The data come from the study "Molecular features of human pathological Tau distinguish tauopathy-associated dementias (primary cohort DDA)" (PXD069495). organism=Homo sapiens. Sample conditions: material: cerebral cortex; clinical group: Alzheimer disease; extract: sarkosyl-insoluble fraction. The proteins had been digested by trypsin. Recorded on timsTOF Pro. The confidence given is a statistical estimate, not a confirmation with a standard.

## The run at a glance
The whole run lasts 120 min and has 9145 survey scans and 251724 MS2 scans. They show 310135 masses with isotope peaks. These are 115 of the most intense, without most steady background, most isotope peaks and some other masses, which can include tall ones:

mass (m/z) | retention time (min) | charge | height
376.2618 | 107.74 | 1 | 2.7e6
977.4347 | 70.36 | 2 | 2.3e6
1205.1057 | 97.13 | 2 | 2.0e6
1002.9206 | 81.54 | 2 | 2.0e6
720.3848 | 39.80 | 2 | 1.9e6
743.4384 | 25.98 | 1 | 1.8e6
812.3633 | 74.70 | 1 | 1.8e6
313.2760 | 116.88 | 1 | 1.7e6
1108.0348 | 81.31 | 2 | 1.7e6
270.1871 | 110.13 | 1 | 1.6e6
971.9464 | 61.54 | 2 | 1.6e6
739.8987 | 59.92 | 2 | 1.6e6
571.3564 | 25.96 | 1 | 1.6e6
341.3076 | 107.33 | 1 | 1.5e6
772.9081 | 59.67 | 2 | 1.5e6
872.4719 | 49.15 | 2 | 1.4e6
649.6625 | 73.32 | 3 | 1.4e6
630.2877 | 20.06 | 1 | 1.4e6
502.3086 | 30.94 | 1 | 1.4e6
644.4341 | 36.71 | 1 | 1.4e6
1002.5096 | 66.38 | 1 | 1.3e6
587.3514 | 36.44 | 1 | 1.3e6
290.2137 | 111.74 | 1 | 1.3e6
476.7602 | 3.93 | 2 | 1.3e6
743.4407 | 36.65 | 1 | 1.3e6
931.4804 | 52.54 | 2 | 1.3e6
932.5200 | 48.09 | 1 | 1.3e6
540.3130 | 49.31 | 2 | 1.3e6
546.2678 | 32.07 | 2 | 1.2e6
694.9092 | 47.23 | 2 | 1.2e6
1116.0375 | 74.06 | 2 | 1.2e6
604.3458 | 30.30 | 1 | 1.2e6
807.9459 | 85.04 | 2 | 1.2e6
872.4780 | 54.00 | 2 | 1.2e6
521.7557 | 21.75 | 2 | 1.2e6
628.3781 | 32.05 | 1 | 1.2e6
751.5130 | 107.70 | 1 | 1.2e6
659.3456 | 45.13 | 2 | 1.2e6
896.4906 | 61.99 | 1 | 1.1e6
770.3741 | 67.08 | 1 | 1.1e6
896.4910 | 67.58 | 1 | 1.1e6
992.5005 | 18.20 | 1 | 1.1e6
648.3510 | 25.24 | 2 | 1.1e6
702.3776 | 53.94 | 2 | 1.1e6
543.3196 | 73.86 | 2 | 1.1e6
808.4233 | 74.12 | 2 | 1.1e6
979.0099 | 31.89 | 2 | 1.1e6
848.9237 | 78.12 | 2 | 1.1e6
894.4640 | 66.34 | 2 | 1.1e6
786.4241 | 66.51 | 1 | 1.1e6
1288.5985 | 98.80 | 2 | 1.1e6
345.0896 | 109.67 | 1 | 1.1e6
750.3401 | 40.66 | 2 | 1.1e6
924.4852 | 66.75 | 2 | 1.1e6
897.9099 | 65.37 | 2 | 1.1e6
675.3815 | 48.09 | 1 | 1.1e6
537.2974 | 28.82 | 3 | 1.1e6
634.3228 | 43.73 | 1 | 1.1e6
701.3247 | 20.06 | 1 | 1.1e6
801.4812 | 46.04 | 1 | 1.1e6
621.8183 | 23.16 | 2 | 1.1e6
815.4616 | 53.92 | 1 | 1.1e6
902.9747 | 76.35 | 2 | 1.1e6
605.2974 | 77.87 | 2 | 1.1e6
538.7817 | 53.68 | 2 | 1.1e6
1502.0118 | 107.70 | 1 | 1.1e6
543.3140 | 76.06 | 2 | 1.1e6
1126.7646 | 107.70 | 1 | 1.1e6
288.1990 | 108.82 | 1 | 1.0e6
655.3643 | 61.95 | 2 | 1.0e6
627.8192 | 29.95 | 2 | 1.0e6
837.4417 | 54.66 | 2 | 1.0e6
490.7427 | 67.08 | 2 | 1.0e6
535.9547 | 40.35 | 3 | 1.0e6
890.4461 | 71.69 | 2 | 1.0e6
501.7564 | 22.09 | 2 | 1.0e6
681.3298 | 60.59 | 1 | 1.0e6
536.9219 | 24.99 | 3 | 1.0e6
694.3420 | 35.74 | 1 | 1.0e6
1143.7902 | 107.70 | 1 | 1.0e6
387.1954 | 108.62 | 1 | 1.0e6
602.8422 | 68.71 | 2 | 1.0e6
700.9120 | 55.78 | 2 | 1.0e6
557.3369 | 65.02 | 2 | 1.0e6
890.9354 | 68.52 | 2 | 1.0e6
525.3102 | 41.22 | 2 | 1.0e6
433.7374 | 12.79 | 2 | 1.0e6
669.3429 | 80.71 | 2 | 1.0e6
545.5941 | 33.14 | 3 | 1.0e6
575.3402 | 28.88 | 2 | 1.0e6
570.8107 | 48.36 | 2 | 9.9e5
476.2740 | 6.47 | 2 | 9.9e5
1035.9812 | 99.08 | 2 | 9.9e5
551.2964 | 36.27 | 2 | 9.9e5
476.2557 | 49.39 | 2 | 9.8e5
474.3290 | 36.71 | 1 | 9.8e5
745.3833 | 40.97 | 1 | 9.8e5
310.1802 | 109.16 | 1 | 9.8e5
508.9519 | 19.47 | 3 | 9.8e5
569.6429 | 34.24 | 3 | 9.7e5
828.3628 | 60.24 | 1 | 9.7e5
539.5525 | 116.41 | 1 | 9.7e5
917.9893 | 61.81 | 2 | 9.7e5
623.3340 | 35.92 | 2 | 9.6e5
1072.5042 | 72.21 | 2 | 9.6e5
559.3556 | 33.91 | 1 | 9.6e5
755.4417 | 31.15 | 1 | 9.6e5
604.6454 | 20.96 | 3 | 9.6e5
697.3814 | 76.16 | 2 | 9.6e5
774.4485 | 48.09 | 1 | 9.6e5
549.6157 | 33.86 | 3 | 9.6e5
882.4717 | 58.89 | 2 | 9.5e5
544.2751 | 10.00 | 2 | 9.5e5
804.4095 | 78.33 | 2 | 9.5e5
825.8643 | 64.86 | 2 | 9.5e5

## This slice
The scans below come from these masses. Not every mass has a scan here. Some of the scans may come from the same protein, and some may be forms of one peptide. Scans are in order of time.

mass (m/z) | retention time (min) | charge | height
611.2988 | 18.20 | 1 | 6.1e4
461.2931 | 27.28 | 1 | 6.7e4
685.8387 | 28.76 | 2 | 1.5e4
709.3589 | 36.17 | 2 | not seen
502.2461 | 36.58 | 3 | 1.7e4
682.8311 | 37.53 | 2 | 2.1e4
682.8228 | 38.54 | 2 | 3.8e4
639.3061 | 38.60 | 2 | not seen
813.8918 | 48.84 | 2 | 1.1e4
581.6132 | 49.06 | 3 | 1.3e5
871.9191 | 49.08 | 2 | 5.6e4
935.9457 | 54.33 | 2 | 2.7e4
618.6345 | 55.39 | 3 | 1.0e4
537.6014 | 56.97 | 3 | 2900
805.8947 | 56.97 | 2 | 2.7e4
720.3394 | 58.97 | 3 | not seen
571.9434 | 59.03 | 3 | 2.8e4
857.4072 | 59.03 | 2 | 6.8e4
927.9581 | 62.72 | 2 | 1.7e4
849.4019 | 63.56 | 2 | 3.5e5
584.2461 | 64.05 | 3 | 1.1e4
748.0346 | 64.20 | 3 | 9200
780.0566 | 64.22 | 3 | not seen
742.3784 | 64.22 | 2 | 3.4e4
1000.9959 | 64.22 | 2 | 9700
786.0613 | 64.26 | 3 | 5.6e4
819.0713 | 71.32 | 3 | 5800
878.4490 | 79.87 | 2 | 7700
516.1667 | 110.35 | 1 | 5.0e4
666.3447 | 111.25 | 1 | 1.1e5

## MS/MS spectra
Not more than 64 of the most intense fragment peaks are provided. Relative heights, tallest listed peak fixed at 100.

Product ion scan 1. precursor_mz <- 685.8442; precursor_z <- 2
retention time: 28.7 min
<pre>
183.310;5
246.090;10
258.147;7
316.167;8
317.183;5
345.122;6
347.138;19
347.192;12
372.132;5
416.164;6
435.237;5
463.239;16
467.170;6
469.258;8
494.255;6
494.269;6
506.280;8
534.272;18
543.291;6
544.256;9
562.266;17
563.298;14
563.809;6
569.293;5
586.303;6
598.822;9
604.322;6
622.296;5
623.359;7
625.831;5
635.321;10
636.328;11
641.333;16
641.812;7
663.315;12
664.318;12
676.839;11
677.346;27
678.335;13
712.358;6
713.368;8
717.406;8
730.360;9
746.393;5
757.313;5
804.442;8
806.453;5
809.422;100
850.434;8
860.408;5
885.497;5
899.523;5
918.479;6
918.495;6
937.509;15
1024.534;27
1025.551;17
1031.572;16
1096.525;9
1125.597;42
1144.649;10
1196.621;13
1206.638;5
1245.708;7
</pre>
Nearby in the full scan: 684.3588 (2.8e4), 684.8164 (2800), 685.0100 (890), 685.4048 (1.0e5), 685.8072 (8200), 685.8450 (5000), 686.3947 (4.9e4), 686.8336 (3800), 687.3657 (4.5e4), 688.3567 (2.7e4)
Fragment annotation: y3 at 347.192 | y4 at 494.255 | y5 at 641.333 | y6 at 712.358 | y7 at 809.422 | y8 at 937.509 | y8^2+ at 469.258 | y9 at 1024.534 | y10 at 1125.597 | y10^2+ at 563.298 | y11 at 1196.621 | y11^2+ at 598.822 | b2 at 246.090 | b3 at 347.138 | b5 at 562.266 | b7 at 730.360 | y2-H2O at 258.147 | b4-H2O at 416.164 | b5-H2O at 544.256 | b8-NH3 at 860.408 | a5 at 534.272 | precursor-H2O^2+ at 676.839 | internal PAF at 316.167 | internal TSK at 317.183 | internal PAFFAE at 663.315
Candidate: C[Propionamide]ATSKPAFFAEK (firm, 99%)
From: Annexin A1 (ANXA1, P04083)

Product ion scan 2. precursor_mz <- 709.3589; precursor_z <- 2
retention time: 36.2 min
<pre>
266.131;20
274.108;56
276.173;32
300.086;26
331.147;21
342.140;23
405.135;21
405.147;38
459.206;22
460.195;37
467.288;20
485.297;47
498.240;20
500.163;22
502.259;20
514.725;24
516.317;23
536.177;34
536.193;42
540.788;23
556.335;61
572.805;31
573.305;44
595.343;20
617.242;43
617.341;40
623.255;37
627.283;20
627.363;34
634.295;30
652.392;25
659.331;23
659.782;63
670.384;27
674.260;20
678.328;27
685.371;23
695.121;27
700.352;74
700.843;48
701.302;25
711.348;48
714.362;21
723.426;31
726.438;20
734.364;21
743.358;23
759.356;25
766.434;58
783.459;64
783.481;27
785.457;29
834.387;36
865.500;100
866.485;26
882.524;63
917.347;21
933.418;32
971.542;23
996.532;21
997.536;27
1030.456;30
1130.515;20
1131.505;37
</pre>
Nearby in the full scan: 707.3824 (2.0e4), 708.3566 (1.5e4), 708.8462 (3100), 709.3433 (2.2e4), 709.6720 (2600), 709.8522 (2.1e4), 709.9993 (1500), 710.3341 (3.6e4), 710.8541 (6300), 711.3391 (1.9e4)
Fragment annotation: y4 at 485.297 | y5 at 556.335 | y7 at 726.438 | y8 at 783.459 | y9 at 882.524 | y11^2+ at 572.805 | b3 at 274.108 | b4 at 405.147 | b5 at 536.177 | b10 at 933.418 | b11 at 1030.456 | y6-NH3 at 652.392 | y8-NH3 at 766.434 | y9-NH3 at 865.500 | y10-NH3 at 996.532 | b6-H2O at 617.242 | b7-H2O at 674.260 | precursor-H2O^2+ at 700.352 | precursor-NH3^2+ at 700.843 | y11^2+ isotope at 573.305
Candidate: SGEMMVGGLAPGRR (firm, 99%)
From: Glial fibrillary acidic protein (GFAP, P14136)

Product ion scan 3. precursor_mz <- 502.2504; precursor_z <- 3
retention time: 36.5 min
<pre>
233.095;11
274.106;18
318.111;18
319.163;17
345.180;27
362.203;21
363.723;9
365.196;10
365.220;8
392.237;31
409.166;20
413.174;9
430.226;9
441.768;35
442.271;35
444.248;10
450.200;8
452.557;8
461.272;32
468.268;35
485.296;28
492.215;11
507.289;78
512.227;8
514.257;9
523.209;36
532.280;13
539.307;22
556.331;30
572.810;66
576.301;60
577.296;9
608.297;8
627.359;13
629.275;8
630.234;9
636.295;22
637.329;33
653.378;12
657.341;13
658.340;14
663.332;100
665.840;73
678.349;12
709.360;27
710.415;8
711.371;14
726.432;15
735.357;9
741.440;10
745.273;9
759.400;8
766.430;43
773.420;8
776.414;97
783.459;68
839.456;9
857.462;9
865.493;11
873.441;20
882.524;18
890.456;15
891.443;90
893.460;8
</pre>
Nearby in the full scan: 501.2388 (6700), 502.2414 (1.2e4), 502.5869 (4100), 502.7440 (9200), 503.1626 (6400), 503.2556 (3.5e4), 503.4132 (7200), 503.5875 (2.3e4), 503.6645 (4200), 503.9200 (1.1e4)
Against scan 2, the neutral mass is about 87.03 Da heavier. The peaks in common include scan 2's y4, y5, y7, y8, y9 and y11^2+.
Fragment annotation: y4 at 485.296 | y5 at 556.331 | y7 at 726.432 | y7^2+ at 363.723 | y8 at 783.459 | y8^2+ at 392.237 | y9 at 882.524 | y9^2+ at 441.768 | y10^2+ at 507.289 | y11^2+ at 572.810 | y12^2+ at 637.329 | y13^2+ at 665.840 | y14^2+ at 709.360 | y4-NH3 at 468.268 | y5-NH3 at 539.307 | y8-NH3 at 766.430 | y9-NH3 at 865.493 | internal SGE at 274.106 | internal GEM at 318.111 | y9^2+ isotope at 442.271
Candidate: SSGEMMVGGLAPGRR (firm, 99%)
From: Glial fibrillary acidic protein (GFAP, P14136)

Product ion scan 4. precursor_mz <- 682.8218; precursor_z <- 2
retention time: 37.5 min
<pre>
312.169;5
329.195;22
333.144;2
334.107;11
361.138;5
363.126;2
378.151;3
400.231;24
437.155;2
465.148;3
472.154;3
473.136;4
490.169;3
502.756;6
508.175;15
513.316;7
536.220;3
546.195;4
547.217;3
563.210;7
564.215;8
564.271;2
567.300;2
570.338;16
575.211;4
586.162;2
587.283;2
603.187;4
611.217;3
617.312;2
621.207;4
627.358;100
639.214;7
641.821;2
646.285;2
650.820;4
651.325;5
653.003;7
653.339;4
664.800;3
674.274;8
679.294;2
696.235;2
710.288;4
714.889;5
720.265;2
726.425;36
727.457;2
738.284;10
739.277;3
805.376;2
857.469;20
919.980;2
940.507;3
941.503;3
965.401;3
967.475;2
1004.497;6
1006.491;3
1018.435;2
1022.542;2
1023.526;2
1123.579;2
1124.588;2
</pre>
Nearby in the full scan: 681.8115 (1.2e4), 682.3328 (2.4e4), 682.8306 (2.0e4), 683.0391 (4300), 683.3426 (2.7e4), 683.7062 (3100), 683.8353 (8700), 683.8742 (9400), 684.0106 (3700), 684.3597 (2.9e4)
Fragment annotation: y3 at 329.195 | y4 at 400.231 | y5 at 513.316 | y6 at 570.338 | y7 at 627.358 | y8 at 726.425 | y9 at 857.469 | y10 at 1004.497 | y10^2+ at 502.756 | b4 at 361.138 | b5 at 508.175 | b6 at 639.214 | b7 at 738.284 | b10 at 965.401 | y3-NH3 at 312.169 | y10-CH4SO at 940.507 | b6-CH4SO at 575.211 | b6-H2O at 621.207 | b7-H2O at 720.265 | b11-H2O at 1018.435 | a4 at 333.144 | a6 at 611.217 | a7 at 710.288 | precursor-CH4SO^2+ at 650.820 | internal GEM[Oxidation] at 334.107 | internal M[Oxidation]MV at 378.151 | internal GEM[Oxidation]M at 465.148 | precursor-CH4SO^2+ isotope at 651.325 | y10-CH4SO isotope at 941.503
Candidate: SSGEM[Oxidation]MVGGLAPGR (firm, 99%)
From: Glial fibrillary acidic protein (GFAP, P14136)

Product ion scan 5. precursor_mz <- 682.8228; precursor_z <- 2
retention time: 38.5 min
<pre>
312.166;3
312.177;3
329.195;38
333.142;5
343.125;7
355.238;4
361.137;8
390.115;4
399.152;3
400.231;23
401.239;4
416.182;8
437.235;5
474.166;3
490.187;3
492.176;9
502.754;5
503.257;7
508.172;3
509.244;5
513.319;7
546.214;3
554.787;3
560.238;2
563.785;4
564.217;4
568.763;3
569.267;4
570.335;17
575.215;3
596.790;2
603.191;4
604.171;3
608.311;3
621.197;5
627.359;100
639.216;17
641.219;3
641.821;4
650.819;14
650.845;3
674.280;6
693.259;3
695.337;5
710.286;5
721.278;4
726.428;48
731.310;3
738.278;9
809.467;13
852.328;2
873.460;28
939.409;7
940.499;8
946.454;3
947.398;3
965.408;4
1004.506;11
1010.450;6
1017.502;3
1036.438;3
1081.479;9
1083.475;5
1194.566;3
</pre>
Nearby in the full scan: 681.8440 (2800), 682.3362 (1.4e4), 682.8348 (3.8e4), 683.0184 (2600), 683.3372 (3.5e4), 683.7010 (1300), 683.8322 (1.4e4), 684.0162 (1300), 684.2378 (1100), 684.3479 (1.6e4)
The same precursor as scan 4. A modification may sit on another residue here, which would move the fragments between the two sites. Shared peaks include scan 4's y3, y4, y5, y6, y7, y8, y10 and y10^2+.
Fragment annotation: y3 at 329.195 | y4 at 400.231 | y5 at 513.319 | y6 at 570.335 | y7 at 627.359 | y8 at 726.428 | y9 at 873.460 | y9^2+ at 437.235 | y10 at 1004.506 | y10^2+ at 502.754 | b4 at 361.137 | b5 at 492.176 | b6 at 639.216 | b7 at 738.278 | b9 at 852.328 | b10 at 965.408 | b11 at 1036.438 | y3-NH3 at 312.166 | y9-CH4SO at 809.467 | y10-CH4SO at 940.499 | b4-H2O at 343.125 | b5-H2O at 474.166 | b6-CH4SO at 575.215 | b6-H2O at 621.197 | b7-CH4SO at 674.280 | b10-H2O at 947.398 | a4 at 333.142 | a7 at 710.286 | precursor-CH4SO^2+ at 650.819
Candidate: SSGEMM[Oxidation]VGGLAPGR (firm, 99%)
From: Glial fibrillary acidic protein (GFAP, P14136)

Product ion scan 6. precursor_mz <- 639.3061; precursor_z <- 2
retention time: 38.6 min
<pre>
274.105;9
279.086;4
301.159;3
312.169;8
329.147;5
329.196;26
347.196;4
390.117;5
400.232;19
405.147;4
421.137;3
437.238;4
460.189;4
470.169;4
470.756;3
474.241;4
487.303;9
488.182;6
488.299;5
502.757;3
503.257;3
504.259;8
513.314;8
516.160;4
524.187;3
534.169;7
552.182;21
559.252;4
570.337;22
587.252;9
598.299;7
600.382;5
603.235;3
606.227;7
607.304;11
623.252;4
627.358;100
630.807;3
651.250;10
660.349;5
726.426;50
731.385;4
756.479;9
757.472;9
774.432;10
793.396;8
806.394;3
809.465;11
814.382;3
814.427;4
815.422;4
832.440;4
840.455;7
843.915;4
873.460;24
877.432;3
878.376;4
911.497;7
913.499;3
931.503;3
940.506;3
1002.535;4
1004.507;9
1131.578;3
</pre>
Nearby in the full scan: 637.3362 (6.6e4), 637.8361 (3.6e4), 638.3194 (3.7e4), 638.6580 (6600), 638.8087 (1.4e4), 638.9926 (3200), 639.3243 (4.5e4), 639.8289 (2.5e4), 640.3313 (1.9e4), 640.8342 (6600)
Compared with scan 4, this peptide measures about 87.03 Da lighter. Shared peaks include scan 4's y3, y4, y5, y6, y7, y8, y10 and y10^2+. Moved by the same mass: scan 4's b4 to 274.105 (b3 here), b6 to 552.182 (b5 here), b7 to 651.250 (b6 here), b10 to 878.376 (b9 here).
Fragment annotation: y3 at 329.196 | y4 at 400.232 | y5 at 513.314 | y6 at 570.337 | y7 at 627.358 | y8 at 726.426 | y9 at 873.460 | y9^2+ at 437.238 | y10 at 1004.507 | y10^2+ at 502.757 | b3 at 274.105 | b4 at 405.147 | b5 at 552.182 | b6 at 651.250 | b9 at 878.376 | y3-NH3 at 312.169 | y9-CH4SO at 809.465 | y10-CH4SO at 940.506 | y10-CH4SO^2+ at 470.756 | b5-CH4SO at 488.182 | b5-H2O at 534.169 | b6-CH4SO at 587.252 | b9-CH4SO at 814.382 | a5 at 524.187 | a6 at 623.252 | precursor-CH4SO^2+ at 607.304 | internal MM[Oxidation] at 279.086 | y10^2+ isotope at 503.257
Candidate: SGEMM[Oxidation]VGGLAPGR (firm, 99%)
From: Glial fibrillary acidic protein (GFAP, P14136)

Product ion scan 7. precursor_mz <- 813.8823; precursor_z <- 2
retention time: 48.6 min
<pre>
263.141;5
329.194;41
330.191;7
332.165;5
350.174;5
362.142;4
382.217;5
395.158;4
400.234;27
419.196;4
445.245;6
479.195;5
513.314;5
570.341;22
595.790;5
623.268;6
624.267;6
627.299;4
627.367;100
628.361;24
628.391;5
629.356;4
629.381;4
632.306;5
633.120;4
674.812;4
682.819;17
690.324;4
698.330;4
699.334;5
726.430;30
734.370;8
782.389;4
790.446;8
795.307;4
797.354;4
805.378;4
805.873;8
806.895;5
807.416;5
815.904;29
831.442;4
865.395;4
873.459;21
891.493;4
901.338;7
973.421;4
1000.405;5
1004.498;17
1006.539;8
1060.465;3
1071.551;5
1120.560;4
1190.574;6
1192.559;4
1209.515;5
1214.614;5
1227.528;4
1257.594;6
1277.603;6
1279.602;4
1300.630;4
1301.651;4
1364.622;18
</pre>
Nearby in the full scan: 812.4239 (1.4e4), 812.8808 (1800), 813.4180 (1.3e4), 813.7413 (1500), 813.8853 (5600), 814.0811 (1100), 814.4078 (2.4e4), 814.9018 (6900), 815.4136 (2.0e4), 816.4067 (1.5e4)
Compared with scan 5, this peptide measures about 262.12 Da heavier. Shared peaks include that scan's y3, y4, y5, y6, y7, y8, y9 and y10. Shifted by that mass: that scan's b4 to 623.268 (b6 here), b6 to 901.338 (b8 here), b7 to 1000.405 (b9 here), b10 to 1227.528 (b12 here).
Fragment annotation: y3 at 329.194 | y4 at 400.234 | y5 at 513.314 | y6 at 570.341 | y7 at 627.367 | y8 at 726.430 | y9 at 873.459 | y10 at 1004.498 | y12 at 1190.574 | y12^2+ at 595.790 | y13 at 1277.603 | y14 at 1364.622 | y14^2+ at 682.819 | b2 at 263.141 | b3 at 350.174 | b6 at 623.268 | b8 at 901.338 | b9 at 1000.405 | b12 at 1227.528 | y14-CH4SO at 1300.630 | b3-H2O at 332.165 | b4-H2O at 419.196 | b12-H2O at 1209.515 | precursor-NH3^2+ at 805.378 | precursor-NH3^2+ isotope at 805.873
Candidate: YVSSGEMM[Oxidation]VGGLAPGR (good, 95%)
From: Glial fibrillary acidic protein (GFAP, P14136)

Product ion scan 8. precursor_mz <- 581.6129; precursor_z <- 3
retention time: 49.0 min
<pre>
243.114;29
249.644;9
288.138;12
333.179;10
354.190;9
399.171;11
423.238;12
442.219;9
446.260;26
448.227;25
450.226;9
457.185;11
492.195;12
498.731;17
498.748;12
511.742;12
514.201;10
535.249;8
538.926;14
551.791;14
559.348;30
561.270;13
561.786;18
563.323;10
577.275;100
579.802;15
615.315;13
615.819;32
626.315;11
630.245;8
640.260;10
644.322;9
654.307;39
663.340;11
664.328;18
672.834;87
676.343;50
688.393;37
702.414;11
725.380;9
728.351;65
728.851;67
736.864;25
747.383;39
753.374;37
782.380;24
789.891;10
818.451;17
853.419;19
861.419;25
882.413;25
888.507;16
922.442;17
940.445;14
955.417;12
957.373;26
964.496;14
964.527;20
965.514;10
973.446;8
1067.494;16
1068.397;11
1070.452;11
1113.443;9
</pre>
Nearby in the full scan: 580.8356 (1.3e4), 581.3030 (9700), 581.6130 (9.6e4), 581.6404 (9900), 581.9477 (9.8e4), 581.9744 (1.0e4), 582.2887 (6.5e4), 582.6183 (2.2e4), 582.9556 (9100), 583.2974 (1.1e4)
Fragment annotation: y3 at 448.227 | y4 at 577.275 | y5 at 676.343 | y6 at 747.383 | y7 at 861.419 | b5 at 654.307 | b6 at 753.374 | b7 at 882.413 | b8^2+ at 498.731 | b9 at 1067.494 | y8-NH3 at 973.446 | a6 at 725.380
Candidate: PRPC[Propionamide]EVENAVESWR (firm, 99%)
From: F-actin-capping protein subunit alpha-2 (CAPZA2, P47755)

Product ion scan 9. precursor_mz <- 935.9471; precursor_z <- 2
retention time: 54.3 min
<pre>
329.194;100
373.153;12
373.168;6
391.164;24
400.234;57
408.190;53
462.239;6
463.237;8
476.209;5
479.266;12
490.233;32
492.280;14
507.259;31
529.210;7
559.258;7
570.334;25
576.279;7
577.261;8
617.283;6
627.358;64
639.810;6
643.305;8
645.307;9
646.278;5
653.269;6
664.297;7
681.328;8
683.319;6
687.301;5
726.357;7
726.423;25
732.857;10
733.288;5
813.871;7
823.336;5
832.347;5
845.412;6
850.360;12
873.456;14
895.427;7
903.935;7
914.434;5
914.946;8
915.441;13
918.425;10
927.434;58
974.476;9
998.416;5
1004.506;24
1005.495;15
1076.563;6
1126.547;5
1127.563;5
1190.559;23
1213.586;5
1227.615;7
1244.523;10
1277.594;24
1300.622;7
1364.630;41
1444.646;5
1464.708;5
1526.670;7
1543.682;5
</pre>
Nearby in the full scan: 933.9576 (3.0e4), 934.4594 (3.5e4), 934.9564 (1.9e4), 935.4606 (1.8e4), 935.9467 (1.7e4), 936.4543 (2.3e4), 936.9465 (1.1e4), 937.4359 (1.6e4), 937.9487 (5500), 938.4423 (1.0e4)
Against scan 7, this peptide measures about 244.13 Da heavier. Recurring here: scan 7's y6, y7, y8, y9, y10, y12, y13 and y14. Shifted by that mass: scan 7's b2 to 507.259 (b4 here), b9 to 1244.523 (b11 here).
Fragment annotation: y3 at 329.194 | y4 at 400.234 | y6 at 570.334 | y7 at 627.358 | y8 at 726.423 | y9 at 873.456 | y10 at 1004.506 | y12 at 1190.559 | y13 at 1277.594 | y14 at 1364.630 | y16^2+ at 813.871 | b3 at 408.190 | b4 at 507.259 | b6 at 681.328 | b9 at 998.416 | b11 at 1244.523 | y14-CH4SO at 1300.622 | b3-NH3 at 391.164 | b4-NH3 at 490.233 | b5-H2O at 576.279 | b5-NH3 at 577.261 | b6-NH3 at 664.297 | b8-NH3 at 850.360 | precursor-NH3^2+ at 927.434
Candidate: R[Deamidated]SYVSSGEMM[Oxidation]VGGLAPGR (good, 90%)
From: Glial fibrillary acidic protein (GFAP, P14136)

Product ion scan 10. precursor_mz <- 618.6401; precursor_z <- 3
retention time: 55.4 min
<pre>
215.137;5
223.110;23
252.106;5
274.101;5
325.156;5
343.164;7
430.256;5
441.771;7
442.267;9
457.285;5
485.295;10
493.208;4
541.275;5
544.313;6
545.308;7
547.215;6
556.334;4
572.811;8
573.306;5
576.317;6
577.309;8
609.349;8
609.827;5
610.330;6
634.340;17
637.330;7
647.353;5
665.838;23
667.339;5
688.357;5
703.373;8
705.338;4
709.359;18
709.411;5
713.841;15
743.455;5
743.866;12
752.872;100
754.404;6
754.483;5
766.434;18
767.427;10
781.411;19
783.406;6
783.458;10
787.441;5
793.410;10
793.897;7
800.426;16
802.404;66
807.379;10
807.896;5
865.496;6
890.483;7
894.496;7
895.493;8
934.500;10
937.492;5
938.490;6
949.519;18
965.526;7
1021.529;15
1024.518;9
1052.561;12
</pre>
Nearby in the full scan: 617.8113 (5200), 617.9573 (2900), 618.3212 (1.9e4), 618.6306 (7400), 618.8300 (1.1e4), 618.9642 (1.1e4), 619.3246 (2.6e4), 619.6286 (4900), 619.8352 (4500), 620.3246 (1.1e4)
Compared with scan 3, this peptide measures about 349.17 Da heavier. The peaks in common include scan 3's y4, y5, y8, y9^2+, y11^2+, y12^2+, y13^2+ and y14^2+.
Fragment annotation: y4 at 485.295 | y5 at 556.334 | y8 at 783.458 | y9^2+ at 441.771 | y11^2+ at 572.811 | y12^2+ at 637.330 | y13^2+ at 665.838 | y14^2+ at 709.359 | y15^2+ at 752.872 | y16^2+ at 802.404 | y7-NH3 at 709.411 | y8-NH3 at 766.434 | y9-NH3 at 865.496 | y15-H2O^2+ at 743.866 | y16-H2O^2+ at 793.410 | y16-NH3^2+ at 793.897 | a2 at 223.110
Candidate: SYVSSGEMMVGGLAPGRR (firm, 99%)
From: Glial fibrillary acidic protein (GFAP, P14136)
Probably co-isolated: SPSAIFSAELSK [z=2] - b4 at 343.164 | y6 at 634.340 | y7 at 781.411 | y8 at 894.496 | y9 at 965.526 | y10 at 1052.561

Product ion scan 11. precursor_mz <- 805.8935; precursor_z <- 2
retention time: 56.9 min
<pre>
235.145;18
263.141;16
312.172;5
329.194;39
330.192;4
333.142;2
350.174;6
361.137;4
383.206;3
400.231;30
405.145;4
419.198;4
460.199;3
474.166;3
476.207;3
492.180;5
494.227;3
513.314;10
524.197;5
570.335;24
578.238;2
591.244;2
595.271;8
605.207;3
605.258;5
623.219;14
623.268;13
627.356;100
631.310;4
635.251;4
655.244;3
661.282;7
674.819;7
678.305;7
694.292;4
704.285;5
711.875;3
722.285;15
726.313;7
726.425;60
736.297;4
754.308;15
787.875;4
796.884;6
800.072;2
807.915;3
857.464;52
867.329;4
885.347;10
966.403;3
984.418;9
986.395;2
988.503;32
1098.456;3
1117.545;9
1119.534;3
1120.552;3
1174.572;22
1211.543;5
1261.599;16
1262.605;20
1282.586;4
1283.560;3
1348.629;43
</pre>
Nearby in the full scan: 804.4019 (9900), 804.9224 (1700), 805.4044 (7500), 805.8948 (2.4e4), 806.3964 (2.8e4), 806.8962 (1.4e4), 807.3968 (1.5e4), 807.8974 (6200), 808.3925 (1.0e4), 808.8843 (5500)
Compared with scan 7, the neutral mass is about 15.98 Da lighter. Recurring here: scan 7's b3, b6, y3, y4, y5, y6, y7 and y8. Moved by the same mass: that scan's b8 to 885.347, b9 to 984.418, b12 to 1211.543, y9 to 857.464, y10 to 988.503.
Fragment annotation: y3 at 329.194 | y4 at 400.231 | y5 at 513.314 | y6 at 570.335 | y7 at 627.356 | y8 at 726.425 | y9 at 857.464 | y10 at 988.503 | y11 at 1117.545 | y12 at 1174.572 | y13 at 1261.599 | y13^2+ at 631.310 | y14 at 1348.629 | y14^2+ at 674.819 | b2 at 263.141 | b3 at 350.174 | b5 at 494.227 | b6 at 623.268 | b7 at 754.308 | b8 at 885.347 | b9 at 984.418 | b11 at 1098.456 | b12 at 1211.543 | b13 at 1282.586 | y3-NH3 at 312.172 | y4-NH3 at 383.206 | b4-H2O at 419.198 | b5-H2O at 476.207 | b6-H2O at 605.258 | b7-H2O at 736.297 | b8-H2O at 867.329 | b9-H2O at 966.403 | a2 at 235.145 | a6 at 595.271 | a7 at 726.313 | precursor-H2O^2+ at 796.884 | internal SSGE at 361.137 | internal SGEM at 405.145 | y13 isotope at 1262.605
Candidate: YVSSGEMMVGGLAPGR (firm, 99%)
From: Glial fibrillary acidic protein (GFAP, P14136)

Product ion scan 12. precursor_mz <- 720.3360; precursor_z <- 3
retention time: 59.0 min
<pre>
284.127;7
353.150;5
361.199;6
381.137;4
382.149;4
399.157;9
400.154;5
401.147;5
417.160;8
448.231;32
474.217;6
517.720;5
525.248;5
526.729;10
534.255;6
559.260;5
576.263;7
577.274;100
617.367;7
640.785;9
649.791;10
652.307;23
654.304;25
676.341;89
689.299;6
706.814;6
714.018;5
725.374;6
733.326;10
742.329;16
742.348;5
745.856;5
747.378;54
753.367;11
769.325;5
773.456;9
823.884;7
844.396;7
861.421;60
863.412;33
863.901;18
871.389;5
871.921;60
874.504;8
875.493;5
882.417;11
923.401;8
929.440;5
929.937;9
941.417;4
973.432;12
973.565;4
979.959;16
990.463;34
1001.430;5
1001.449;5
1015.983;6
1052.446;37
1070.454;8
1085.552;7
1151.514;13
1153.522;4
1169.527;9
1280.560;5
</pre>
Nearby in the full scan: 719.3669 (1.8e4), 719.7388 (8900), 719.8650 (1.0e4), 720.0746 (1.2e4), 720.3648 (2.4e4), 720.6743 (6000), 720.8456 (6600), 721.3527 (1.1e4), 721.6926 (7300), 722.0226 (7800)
Compared with scan 8, the neutral mass is about 416.17 Da heavier. Recurring here: scan 8's y3, y4, y5, y6 and y7. Shifted by that mass, divided by the ion's charge: that scan's b5 to 1070.454 (b9 here), b6 to 1169.527 (b10 here), b8^2+ to 706.814 (b12^2+ here).
Fragment annotation: y2 at 361.199 | y3 at 448.231 | y4 at 577.274 | y5 at 676.341 | y6 at 747.378 | y7 at 861.421 | y8 at 990.463 | y14^2+ at 871.921 | y15^2+ at 929.440 | y16^2+ at 979.959 | b4 at 417.160 | b8 at 941.417 | b9 at 1070.454 | b10 at 1169.527 | b11^2+ at 649.791 | b12^2+ at 706.814 | b13^2+ at 742.329 | y4-H2O at 559.260 | y7-NH3 at 844.396 | y8-NH3 at 973.432 | y14-NH3^2+ at 863.412 | b3-H2O at 284.127 | b4-H2O at 399.157 | b6-H2O at 652.307 | b8-H2O at 923.401 | b9-H2O at 1052.446 | b9-H2O^2+ at 526.729 | b10-H2O at 1151.514 | b10-H2O^2+ at 576.263 | b11-H2O at 1280.560 | b11-H2O^2+ at 640.785 | b13-H2O^2+ at 733.326 | internal PC[Propionamide]E at 401.147 | internal PRPC[Propionamide]E at 654.304 | y15^2+ isotope at 929.937
Candidate: EATDPRPC[Propionamide]EVENAVESWR (firm, 99%)
From: F-actin-capping protein subunit alpha-2 (CAPZA2, P47755)

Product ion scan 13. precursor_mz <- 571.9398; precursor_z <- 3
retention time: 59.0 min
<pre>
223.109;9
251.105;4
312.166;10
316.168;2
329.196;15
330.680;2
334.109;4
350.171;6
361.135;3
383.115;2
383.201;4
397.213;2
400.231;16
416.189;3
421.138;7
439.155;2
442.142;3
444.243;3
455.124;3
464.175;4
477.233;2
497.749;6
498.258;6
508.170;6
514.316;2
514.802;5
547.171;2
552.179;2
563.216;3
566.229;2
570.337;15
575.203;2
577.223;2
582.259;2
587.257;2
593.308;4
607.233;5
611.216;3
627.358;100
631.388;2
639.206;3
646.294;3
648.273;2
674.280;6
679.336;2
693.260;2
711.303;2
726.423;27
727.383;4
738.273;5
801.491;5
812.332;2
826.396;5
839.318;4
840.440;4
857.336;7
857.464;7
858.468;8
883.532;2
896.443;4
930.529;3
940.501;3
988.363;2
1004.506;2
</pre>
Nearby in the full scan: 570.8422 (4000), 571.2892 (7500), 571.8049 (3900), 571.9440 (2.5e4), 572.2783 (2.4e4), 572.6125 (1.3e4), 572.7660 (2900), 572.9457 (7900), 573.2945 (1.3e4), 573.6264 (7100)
Against scan 7, this peptide measures about 87.05 Da heavier. Shared peaks include that scan's y3, y4, y6, y7, y8 and y10. Moved by the same mass: that scan's b8 to 988.363 (b9 here).
Fragment annotation: y3 at 329.196 | y4 at 400.231 | y6 at 570.337 | y7 at 627.358 | y8 at 726.423 | y9 at 857.464 | y10 at 1004.506 | b2 at 251.105 | b3 at 350.171 | b8 at 857.336 | b9 at 988.363 | y3-NH3 at 312.166 | y4-NH3 at 383.201 | y9-NH3 at 840.440 | y10-CH4SO at 940.501 | b8-H2O at 839.318 | a2 at 223.109 | internal GEM[Oxidation] at 334.109 | internal SSGE at 361.135 | internal SGEM[Oxidation] at 421.138
Candidate: SYVSSGEM[Oxidation]MVGGLAPGR (firm, 99%)
From: Glial fibrillary acidic protein (GFAP, P14136)

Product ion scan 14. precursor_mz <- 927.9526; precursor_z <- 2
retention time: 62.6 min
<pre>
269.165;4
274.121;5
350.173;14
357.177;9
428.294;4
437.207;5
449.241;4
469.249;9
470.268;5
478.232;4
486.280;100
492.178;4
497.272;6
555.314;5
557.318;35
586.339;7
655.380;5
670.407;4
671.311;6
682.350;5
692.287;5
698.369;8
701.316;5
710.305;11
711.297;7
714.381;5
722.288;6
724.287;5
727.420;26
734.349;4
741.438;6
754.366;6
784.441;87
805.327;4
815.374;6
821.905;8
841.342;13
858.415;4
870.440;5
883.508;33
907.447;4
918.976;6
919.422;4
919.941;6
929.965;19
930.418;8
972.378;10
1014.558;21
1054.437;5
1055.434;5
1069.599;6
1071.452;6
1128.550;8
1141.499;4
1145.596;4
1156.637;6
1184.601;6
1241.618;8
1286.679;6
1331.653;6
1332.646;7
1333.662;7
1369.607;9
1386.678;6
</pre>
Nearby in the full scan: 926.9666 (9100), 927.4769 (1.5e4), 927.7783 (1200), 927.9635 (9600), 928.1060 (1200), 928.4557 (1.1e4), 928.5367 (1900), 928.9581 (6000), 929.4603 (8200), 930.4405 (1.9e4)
Relative to scan 10, the neutral mass is about 0.99 Da heavier. Moved by the same mass: that scan's y4 to 486.280, y5 to 557.318, y8 to 784.441.
Fragment annotation: y4 at 486.280 | y5 at 557.318 | y6 at 670.407 | y7 at 727.420 | y8 at 784.441 | y9 at 883.508 | y10 at 1014.558 | y11 at 1145.596 | y13 at 1331.653 | b3 at 350.173 | b4 at 437.207 | b7 at 710.305 | b8 at 841.342 | b9 at 972.378 | b10 at 1071.452 | b14 at 1369.607 | y4-NH3 at 469.249 | y11-NH3 at 1128.550 | b7-H2O at 692.287 | precursor-NH3^2+ at 919.422 | y13 isotope at 1332.646
Candidate: SYVSSGEMMVGGLAPGR[Deamidated]R (fair, 70%); else SYVSSGEMMVGGLAPGRR[Deamidated] (speculative, 15%)
From: Glial fibrillary acidic protein (GFAP, P14136)

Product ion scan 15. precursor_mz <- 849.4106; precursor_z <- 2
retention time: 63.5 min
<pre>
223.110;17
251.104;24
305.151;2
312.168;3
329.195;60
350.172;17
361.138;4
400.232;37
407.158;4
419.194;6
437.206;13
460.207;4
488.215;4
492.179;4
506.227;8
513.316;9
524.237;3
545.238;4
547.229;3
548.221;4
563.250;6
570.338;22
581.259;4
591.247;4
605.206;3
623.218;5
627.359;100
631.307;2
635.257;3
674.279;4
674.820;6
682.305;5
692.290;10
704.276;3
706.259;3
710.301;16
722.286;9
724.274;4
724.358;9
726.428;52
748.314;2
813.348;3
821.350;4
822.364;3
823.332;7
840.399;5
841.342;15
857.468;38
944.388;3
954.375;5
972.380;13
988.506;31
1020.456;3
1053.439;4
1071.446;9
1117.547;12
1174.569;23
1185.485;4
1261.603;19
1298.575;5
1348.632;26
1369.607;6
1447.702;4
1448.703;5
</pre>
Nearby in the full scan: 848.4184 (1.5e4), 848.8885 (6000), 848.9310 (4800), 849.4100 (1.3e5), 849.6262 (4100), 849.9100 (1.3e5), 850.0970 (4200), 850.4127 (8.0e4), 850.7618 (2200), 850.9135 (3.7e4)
Relative to scan 13, the neutral mass is about 15.99 Da lighter. Recurring here: that scan's b2, b3, y3, y4, y6, y7, y8 and y9. Shifted by that mass: scan 13's b8 to 841.342, b9 to 972.380, y10 to 988.506.
Fragment annotation: y3 at 329.195 | y4 at 400.232 | y5 at 513.316 | y6 at 570.338 | y7 at 627.359 | y8 at 726.428 | y9 at 857.468 | y10 at 988.506 | y11 at 1117.547 | y12 at 1174.569 | y13 at 1261.603 | y13^2+ at 631.307 | y14 at 1348.632 | y14^2+ at 674.820 | y15 at 1447.702 | y15^2+ at 724.358 | b2 at 251.104 | b3 at 350.172 | b4 at 437.206 | b5 at 524.237 | b6 at 581.259 | b7 at 710.301 | b8 at 841.342 | b9 at 972.380 | b10 at 1071.446 | b12 at 1185.485 | b13 at 1298.575 | b14 at 1369.607 | y3-NH3 at 312.168 | b4-H2O at 419.194 | b5-H2O at 506.227 | b6-H2O at 563.250 | b7-H2O at 692.290 | b8-H2O at 823.332 | b9-H2O at 954.375 | b10-H2O at 1053.439 | a2 at 223.110 | a7 at 682.305 | a8 at 813.348 | a9 at 944.388 | precursor-H2O^2+ at 840.399 | internal SSGE at 361.138 | y15 isotope at 1448.703
Candidate: SYVSSGEMMVGGLAPGR (firm, 99%)
From: Glial fibrillary acidic protein (GFAP, P14136)

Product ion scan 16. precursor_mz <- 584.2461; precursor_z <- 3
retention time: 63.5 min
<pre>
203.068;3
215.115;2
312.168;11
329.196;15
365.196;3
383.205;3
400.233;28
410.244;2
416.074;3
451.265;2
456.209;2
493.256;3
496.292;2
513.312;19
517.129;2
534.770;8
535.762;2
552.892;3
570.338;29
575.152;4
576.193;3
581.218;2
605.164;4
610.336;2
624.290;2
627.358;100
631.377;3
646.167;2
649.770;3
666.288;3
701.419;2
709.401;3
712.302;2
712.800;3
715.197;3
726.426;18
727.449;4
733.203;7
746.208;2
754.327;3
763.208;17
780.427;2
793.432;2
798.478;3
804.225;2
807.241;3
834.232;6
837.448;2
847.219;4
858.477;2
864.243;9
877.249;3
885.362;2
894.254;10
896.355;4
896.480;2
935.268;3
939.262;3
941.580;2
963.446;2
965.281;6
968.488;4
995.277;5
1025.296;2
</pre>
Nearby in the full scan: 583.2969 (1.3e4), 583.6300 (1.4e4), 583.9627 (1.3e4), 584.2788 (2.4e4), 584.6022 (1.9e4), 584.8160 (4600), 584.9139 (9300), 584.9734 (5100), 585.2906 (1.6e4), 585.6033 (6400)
Against scan 15, the neutral mass is about 52.91 Da heavier. The peaks in common include that scan's y3, y4, y5, y6, y7 and y8. Moved by the same mass: that scan's b7 to 763.208, b8 to 894.254, b9 to 1025.296.
Fragment annotation: y3 at 329.196 | y4 at 400.233 | y5 at 513.312 | y6 at 570.338 | y7 at 627.358 | y8 at 726.426 | b7 at 763.208 | b8 at 894.254 | b9 at 1025.296 | y2-NH3 at 215.115 | y3-NH3 at 312.168 | y4-NH3 at 383.205 | y5-NH3 at 496.292 | y7-NH3 at 610.336 | y8-NH3 at 709.401
Candidate: SYVSSGEMMVGGLAPGR with an iron(III) ion in place of three protons (+52.911 Da); the site is not settled (good, 90%)
From: Glial fibrillary acidic protein (GFAP, P14136)

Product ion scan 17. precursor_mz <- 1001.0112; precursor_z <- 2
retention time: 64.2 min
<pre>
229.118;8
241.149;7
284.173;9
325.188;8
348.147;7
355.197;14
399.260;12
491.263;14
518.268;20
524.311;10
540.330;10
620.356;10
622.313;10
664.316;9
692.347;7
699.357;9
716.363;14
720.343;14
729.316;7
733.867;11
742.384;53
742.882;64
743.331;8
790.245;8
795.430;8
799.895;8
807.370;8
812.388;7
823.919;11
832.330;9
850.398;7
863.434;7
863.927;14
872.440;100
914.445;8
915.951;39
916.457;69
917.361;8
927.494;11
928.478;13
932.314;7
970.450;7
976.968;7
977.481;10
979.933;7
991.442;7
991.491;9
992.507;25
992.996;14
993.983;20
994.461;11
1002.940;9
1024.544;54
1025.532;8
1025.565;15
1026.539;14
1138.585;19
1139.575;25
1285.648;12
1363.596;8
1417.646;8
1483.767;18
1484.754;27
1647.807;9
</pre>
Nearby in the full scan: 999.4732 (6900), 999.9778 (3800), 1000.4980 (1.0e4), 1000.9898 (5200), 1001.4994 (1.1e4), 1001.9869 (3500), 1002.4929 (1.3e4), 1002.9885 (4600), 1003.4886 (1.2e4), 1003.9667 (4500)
Fragment annotation: y2 at 284.173 | y9 at 927.494 | y10 at 1024.544 | y11 at 1138.585 | y12 at 1285.648 | y14 at 1483.767 | y14^2+ at 742.384 | y15^2+ at 823.919 | y16^2+ at 872.440 | y17^2+ at 915.951 | b4 at 355.197 | b5 at 518.268 | b7 at 716.363 | b8 at 863.434 | b9 at 977.481 | b13 at 1363.596 | y14-NH3^2+ at 733.867 | y16-NH3^2+ at 863.927 | precursor-NH3^2+ at 992.507 | y14^2+ isotope at 742.882 | y17^2+ isotope at 916.457
Candidate: AVSPYPTFNPSSDVAALHK (firm, 99%)
From: Annexin A1 (ANXA1, P04083)

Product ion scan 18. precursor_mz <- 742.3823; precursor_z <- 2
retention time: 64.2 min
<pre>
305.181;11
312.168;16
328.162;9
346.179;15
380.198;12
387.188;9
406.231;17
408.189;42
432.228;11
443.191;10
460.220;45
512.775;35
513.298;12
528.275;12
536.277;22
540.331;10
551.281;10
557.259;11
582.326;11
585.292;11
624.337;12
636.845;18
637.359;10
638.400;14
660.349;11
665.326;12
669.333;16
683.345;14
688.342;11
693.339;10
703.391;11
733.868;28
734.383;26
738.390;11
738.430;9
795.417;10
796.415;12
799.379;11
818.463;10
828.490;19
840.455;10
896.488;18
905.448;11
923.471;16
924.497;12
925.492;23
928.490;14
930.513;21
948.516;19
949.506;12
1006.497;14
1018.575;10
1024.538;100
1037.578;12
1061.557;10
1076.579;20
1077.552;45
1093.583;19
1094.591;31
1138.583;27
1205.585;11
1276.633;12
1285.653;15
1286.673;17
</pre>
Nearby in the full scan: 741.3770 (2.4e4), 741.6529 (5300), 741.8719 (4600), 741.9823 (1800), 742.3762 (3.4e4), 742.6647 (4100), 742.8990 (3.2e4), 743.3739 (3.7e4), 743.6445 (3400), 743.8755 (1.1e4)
Compared with scan 17, this peptide measures about 517.26 Da lighter. The two peak together, so the shorter may have broken off the longer in the ion source. Shared peaks include scan 17's y10, y11 and y12. Shifted by that mass: scan 17's b8 to 346.179 (b3 here), b9 to 460.220 (b4 here).
Fragment annotation: y6 at 638.400 | y8 at 840.455 | y10 at 1024.538 | y10^2+ at 512.775 | y11 at 1138.583 | y12 at 1285.653 | b3 at 346.179 | b4 at 460.220 | b13^2+ at 669.333 | b3-H2O at 328.162 | b4-NH3 at 443.191 | a4 at 432.228 | precursor-NH3^2+ at 733.868 | internal PSSDVA at 557.259
Candidate: PTFNPSSDVAALHK (good, 90%)
From: Annexin A1 (ANXA1, P04083)

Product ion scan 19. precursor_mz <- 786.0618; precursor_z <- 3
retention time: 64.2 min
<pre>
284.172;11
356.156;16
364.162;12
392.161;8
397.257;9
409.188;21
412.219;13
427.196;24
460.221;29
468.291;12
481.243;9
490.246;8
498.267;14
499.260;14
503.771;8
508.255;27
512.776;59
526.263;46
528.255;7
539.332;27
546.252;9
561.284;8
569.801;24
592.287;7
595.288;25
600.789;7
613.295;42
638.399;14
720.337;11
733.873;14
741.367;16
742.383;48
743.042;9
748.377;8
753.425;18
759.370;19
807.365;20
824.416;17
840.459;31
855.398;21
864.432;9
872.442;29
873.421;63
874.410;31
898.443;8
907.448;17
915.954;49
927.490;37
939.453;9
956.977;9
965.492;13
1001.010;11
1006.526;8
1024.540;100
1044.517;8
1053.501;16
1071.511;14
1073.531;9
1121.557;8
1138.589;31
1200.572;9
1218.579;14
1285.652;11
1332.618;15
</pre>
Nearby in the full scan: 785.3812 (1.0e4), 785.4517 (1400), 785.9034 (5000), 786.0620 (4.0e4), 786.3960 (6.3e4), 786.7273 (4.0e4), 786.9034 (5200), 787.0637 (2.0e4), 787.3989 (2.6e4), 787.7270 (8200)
Against scan 17, this peptide measures about 355.16 Da heavier. Recurring here: that scan's y2, y9, y10, y11, y12, y14^2+, y16^2+ and y17^2+. Shifted by that mass: that scan's b5 to 873.421 (b10 here), b7 to 1071.511 (b12 here), b8 to 1218.579 (b13 here), b9 to 1332.618 (b14 here).
Fragment annotation: y2 at 284.172 | y3 at 397.257 | y4 at 468.291 | y5 at 539.332 | y6 at 638.399 | y7 at 753.425 | y8 at 840.459 | y9 at 927.490 | y10 at 1024.540 | y10^2+ at 512.776 | y11 at 1138.589 | y11^2+ at 569.801 | y12 at 1285.652 | y14^2+ at 742.383 | y16^2+ at 872.442 | y17^2+ at 915.954 | y18^2+ at 965.492 | y19^2+ at 1001.010 | y20^2+ at 1044.517 | y22^2+ at 1121.557 | b5 at 356.156 | b6 at 427.196 | b7 at 526.263 | b8 at 613.295 | b10 at 873.421 | b12 at 1071.511 | b13 at 1218.579 | b14 at 1332.618 | y8-NH3^2+ at 412.219 | y10-H2O at 1006.526 | y10-H2O^2+ at 503.771 | y11-NH3^2+ at 561.284 | y14-NH3^2+ at 733.873 | y17-NH3^2+ at 907.448 | y18-NH3^2+ at 956.977 | b6-H2O at 409.188 | b7-H2O at 508.255 | b8-H2O at 595.288 | b10-H2O at 855.398 | b12-H2O at 1053.501 | b13-H2O at 1200.572 | a7 at 498.267 | internal PTFN at 460.221 | internal PYPTFN at 720.337
Candidate: GGPGSAVSPYPTFNPSSDVAALHK (firm, 99%)
From: Annexin A1 (ANXA1, P04083)

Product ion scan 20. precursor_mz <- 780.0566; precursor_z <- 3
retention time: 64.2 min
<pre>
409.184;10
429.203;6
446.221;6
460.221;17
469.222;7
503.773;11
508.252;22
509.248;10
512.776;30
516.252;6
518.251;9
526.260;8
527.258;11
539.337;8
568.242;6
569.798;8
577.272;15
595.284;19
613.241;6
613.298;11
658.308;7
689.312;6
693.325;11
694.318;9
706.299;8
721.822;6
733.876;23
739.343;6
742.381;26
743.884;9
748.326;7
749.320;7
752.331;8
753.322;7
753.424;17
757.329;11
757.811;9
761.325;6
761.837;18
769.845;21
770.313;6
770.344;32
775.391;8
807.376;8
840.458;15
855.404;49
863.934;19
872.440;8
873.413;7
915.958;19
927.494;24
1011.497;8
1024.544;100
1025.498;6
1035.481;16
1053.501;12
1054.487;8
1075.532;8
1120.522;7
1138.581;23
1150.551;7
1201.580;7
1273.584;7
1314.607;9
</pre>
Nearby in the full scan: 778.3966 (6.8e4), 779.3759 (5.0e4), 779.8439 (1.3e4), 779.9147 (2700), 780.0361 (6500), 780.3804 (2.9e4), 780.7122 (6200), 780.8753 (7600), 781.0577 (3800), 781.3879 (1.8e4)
Fragment annotation: y5 at 539.337 | y7 at 753.424 | y8 at 840.458 | y9 at 927.494 | y10 at 1024.544 | y10^2+ at 512.776 | y11 at 1138.581 | y11^2+ at 569.798 | y14^2+ at 742.381 | y16^2+ at 872.440 | y17^2+ at 915.958 | b6 at 409.184 | b7 at 508.252 | b8 at 595.284 | b10 at 855.404 | b12 at 1053.501 | b14 at 1314.607 | y10-H2O^2+ at 503.773 | y14-NH3^2+ at 733.876 | y16-NH3^2+ at 863.934 | b8-H2O at 577.272 | b12-H2O at 1035.481 | internal PTFN at 460.221
Candidate: GGPGS[Dehydrated]AVSPYPTFNPSSDVAALHK (speculative, 30%); else GGPGSAVS[Dehydrated]PYPTFNPSSDVAALHK (speculative, 5%); else another sequence or form (fair, 65%)
From: Annexin A1 (ANXA1, P04083), if the peptide is right

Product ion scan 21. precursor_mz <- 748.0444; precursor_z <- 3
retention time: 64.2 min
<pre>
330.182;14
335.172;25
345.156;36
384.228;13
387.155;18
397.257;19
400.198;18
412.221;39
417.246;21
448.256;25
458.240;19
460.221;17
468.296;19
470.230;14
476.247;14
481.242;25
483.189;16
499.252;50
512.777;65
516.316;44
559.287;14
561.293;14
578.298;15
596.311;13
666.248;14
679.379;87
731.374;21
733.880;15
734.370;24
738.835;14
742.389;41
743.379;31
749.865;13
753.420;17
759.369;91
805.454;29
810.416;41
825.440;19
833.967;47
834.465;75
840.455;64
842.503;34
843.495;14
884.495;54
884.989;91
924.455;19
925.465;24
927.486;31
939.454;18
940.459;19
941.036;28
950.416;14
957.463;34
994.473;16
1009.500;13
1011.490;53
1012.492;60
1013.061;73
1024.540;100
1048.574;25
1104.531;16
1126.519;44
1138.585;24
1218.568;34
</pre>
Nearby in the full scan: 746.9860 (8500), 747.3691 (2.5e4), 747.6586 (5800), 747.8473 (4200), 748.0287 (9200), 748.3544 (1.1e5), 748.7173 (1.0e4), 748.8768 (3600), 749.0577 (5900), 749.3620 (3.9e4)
Against scan 19, the neutral mass is about 114.05 Da lighter. The peaks in common include that scan's y4, y7, y8, y9, y10, y10^2+, y11 and y14^2+. Moved by the same mass: that scan's b7 to 412.221 (b5 here), b8 to 499.252 (b6 here), b10 to 759.369 (b8 here), b12 to 957.463 (b10 here), b13 to 1104.531 (b11 here).
Fragment annotation: y3 at 397.257 | y4 at 468.296 | y7 at 753.420 | y8 at 840.455 | y9 at 927.486 | y10 at 1024.540 | y10^2+ at 512.777 | y11 at 1138.585 | y14^2+ at 742.389 | b5 at 412.221 | b6 at 499.252 | b7 at 596.311 | b8 at 759.369 | b10 at 957.463 | b11 at 1104.531 | b12 at 1218.568 | y11-NH3^2+ at 561.293 | y14-NH3^2+ at 733.880 | b6-H2O at 481.242 | b7-H2O at 578.298 | b10-H2O at 939.454 | a8 at 731.374 | internal PTFN at 460.221 | b10-H2O isotope at 940.459
Candidate: PGSAVSPYPTFNPSSDVAALHK (firm, 99%)
From: Annexin A1 (ANXA1, P04083)

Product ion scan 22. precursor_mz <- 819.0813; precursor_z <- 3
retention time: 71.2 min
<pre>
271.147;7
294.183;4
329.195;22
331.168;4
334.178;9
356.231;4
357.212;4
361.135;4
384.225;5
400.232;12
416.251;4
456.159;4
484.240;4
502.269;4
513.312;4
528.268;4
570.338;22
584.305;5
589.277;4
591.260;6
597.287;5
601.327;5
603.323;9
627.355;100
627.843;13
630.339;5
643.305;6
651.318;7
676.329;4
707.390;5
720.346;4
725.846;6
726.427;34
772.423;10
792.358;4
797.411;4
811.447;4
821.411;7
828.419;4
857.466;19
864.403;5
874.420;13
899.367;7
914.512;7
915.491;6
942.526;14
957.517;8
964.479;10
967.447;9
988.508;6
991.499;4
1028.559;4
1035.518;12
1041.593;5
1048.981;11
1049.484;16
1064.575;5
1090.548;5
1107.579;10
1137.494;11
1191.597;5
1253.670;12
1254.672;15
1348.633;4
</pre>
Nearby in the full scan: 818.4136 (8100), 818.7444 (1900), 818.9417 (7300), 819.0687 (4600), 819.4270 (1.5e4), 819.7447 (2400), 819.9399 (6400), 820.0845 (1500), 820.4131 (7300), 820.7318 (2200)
Fragment annotation: y3 at 329.195 | y4 at 400.232 | y5 at 513.312 | y6 at 570.338 | y7 at 627.355 | y8 at 726.427 | y9 at 857.466 | y10 at 988.508 | y14 at 1348.633 | b16^2+ at 864.403 | internal SSGE at 361.135
Candidate: ITSAARRSYVSSGEMMVGGLAPGR picked at isotope +2 (good, 90%)
From: Glial fibrillary acidic protein (GFAP, P14136)

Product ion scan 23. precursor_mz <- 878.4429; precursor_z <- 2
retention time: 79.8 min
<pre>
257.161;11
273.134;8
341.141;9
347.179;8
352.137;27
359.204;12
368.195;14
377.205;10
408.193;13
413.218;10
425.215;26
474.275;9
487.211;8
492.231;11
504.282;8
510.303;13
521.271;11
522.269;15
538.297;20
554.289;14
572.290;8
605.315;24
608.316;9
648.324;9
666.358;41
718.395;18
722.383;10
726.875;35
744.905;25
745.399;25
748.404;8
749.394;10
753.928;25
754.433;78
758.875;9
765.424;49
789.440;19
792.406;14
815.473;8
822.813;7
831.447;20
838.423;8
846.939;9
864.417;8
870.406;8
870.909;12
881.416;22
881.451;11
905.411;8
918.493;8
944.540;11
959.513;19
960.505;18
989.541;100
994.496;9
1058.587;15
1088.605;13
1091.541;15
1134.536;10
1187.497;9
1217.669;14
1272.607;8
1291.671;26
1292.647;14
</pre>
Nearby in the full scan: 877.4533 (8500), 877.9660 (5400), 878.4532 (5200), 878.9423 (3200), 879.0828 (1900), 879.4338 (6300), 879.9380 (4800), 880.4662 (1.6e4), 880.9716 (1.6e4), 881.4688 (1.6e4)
Fragment annotation: y3 at 377.205 | y4 at 492.231 | y5 at 605.315 | y6 at 718.395 | y7 at 789.440 | y9 at 1091.541 | y11 at 1291.671 | b3 at 352.137 | y13-H2O^2+ at 722.383 | b10-NH3 at 1134.536
Candidate: MYGISLC[Propionamide]QAILDETK (firm, 99%)
From: Annexin A1 (ANXA1, P04083)

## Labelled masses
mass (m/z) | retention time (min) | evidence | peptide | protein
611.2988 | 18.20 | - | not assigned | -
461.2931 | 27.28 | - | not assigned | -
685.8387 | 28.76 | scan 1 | C[Propionamide]ATSKPAFFAEK | ANXA1
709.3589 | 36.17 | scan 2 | SGEMMVGGLAPGRR | GFAP
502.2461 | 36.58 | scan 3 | SSGEMMVGGLAPGRR | GFAP
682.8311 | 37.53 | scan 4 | SSGEM[Oxidation]MVGGLAPGR | GFAP
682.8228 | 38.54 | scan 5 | SSGEMM[Oxidation]VGGLAPGR | GFAP
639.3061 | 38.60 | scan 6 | SGEMM[Oxidation]VGGLAPGR | GFAP
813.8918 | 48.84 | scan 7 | YVSSGEMM[Oxidation]VGGLAPGR | GFAP
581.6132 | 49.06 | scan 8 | PRPC[Propionamide]EVENAVESWR | CAPZA2
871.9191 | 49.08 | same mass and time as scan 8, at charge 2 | PRPC[Propionamide]EVENAVESWR | CAPZA2
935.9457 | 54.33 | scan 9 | R[Deamidated]SYVSSGEMM[Oxidation]VGGLAPGR | GFAP
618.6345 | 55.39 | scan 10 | SYVSSGEMMVGGLAPGRR | GFAP
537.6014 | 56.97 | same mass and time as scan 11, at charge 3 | YVSSGEMMVGGLAPGR | GFAP
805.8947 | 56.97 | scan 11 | YVSSGEMMVGGLAPGR | GFAP
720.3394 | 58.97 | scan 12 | EATDPRPC[Propionamide]EVENAVESWR | CAPZA2
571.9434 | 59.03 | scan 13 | SYVSSGEM[Oxidation]MVGGLAPGR | GFAP
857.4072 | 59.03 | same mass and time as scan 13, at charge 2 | SYVSSGEM[Oxidation]MVGGLAPGR | GFAP
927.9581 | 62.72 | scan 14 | SYVSSGEMMVGGLAPGR[Deamidated]R (site uncertain) | GFAP
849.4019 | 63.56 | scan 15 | SYVSSGEMMVGGLAPGR | GFAP
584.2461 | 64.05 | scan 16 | SYVSSGEMMVGGLAPGR, carrying an iron(III) ion in place of three protons (+52.911 Da) at an undetermined site | GFAP
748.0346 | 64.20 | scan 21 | PGSAVSPYPTFNPSSDVAALHK | ANXA1
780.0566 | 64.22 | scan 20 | GGPGS[Dehydrated]AVSPYPTFNPSSDVAALHK (only a guess) | ANXA1, if the peptide is right
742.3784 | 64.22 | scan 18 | PTFNPSSDVAALHK | ANXA1
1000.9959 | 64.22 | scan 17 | AVSPYPTFNPSSDVAALHK | ANXA1
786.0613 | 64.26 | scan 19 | GGPGSAVSPYPTFNPSSDVAALHK | ANXA1
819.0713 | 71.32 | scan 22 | ITSAARRSYVSSGEMMVGGLAPGR picked at isotope +2 | GFAP
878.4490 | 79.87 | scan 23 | MYGISLC[Propionamide]QAILDETK | ANXA1
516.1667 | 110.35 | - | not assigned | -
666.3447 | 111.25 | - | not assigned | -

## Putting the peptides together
- Scans 1, 17, 18, 19, 21 and 23: 6 peptides of Annexin A1 (ANXA1, P04083). These scans cover residues 30-53, 270-281 and 318-332 of its 346 residues. Scan 20 may belong here too.
- Scans 2, 3, 4, 5, 6, 7, 9, 10, 11, 13, 14, 15, 16 and 22: 9 peptides of Glial fibrillary acidic protein (GFAP, P14136). These scans cover residues 6-30 of its 432 residues.
- Scans 8 and 12: 2 peptides of F-actin-capping protein subunit alpha-2 (CAPZA2, P47755). These scans cover residues 104-121 of its 286 residues.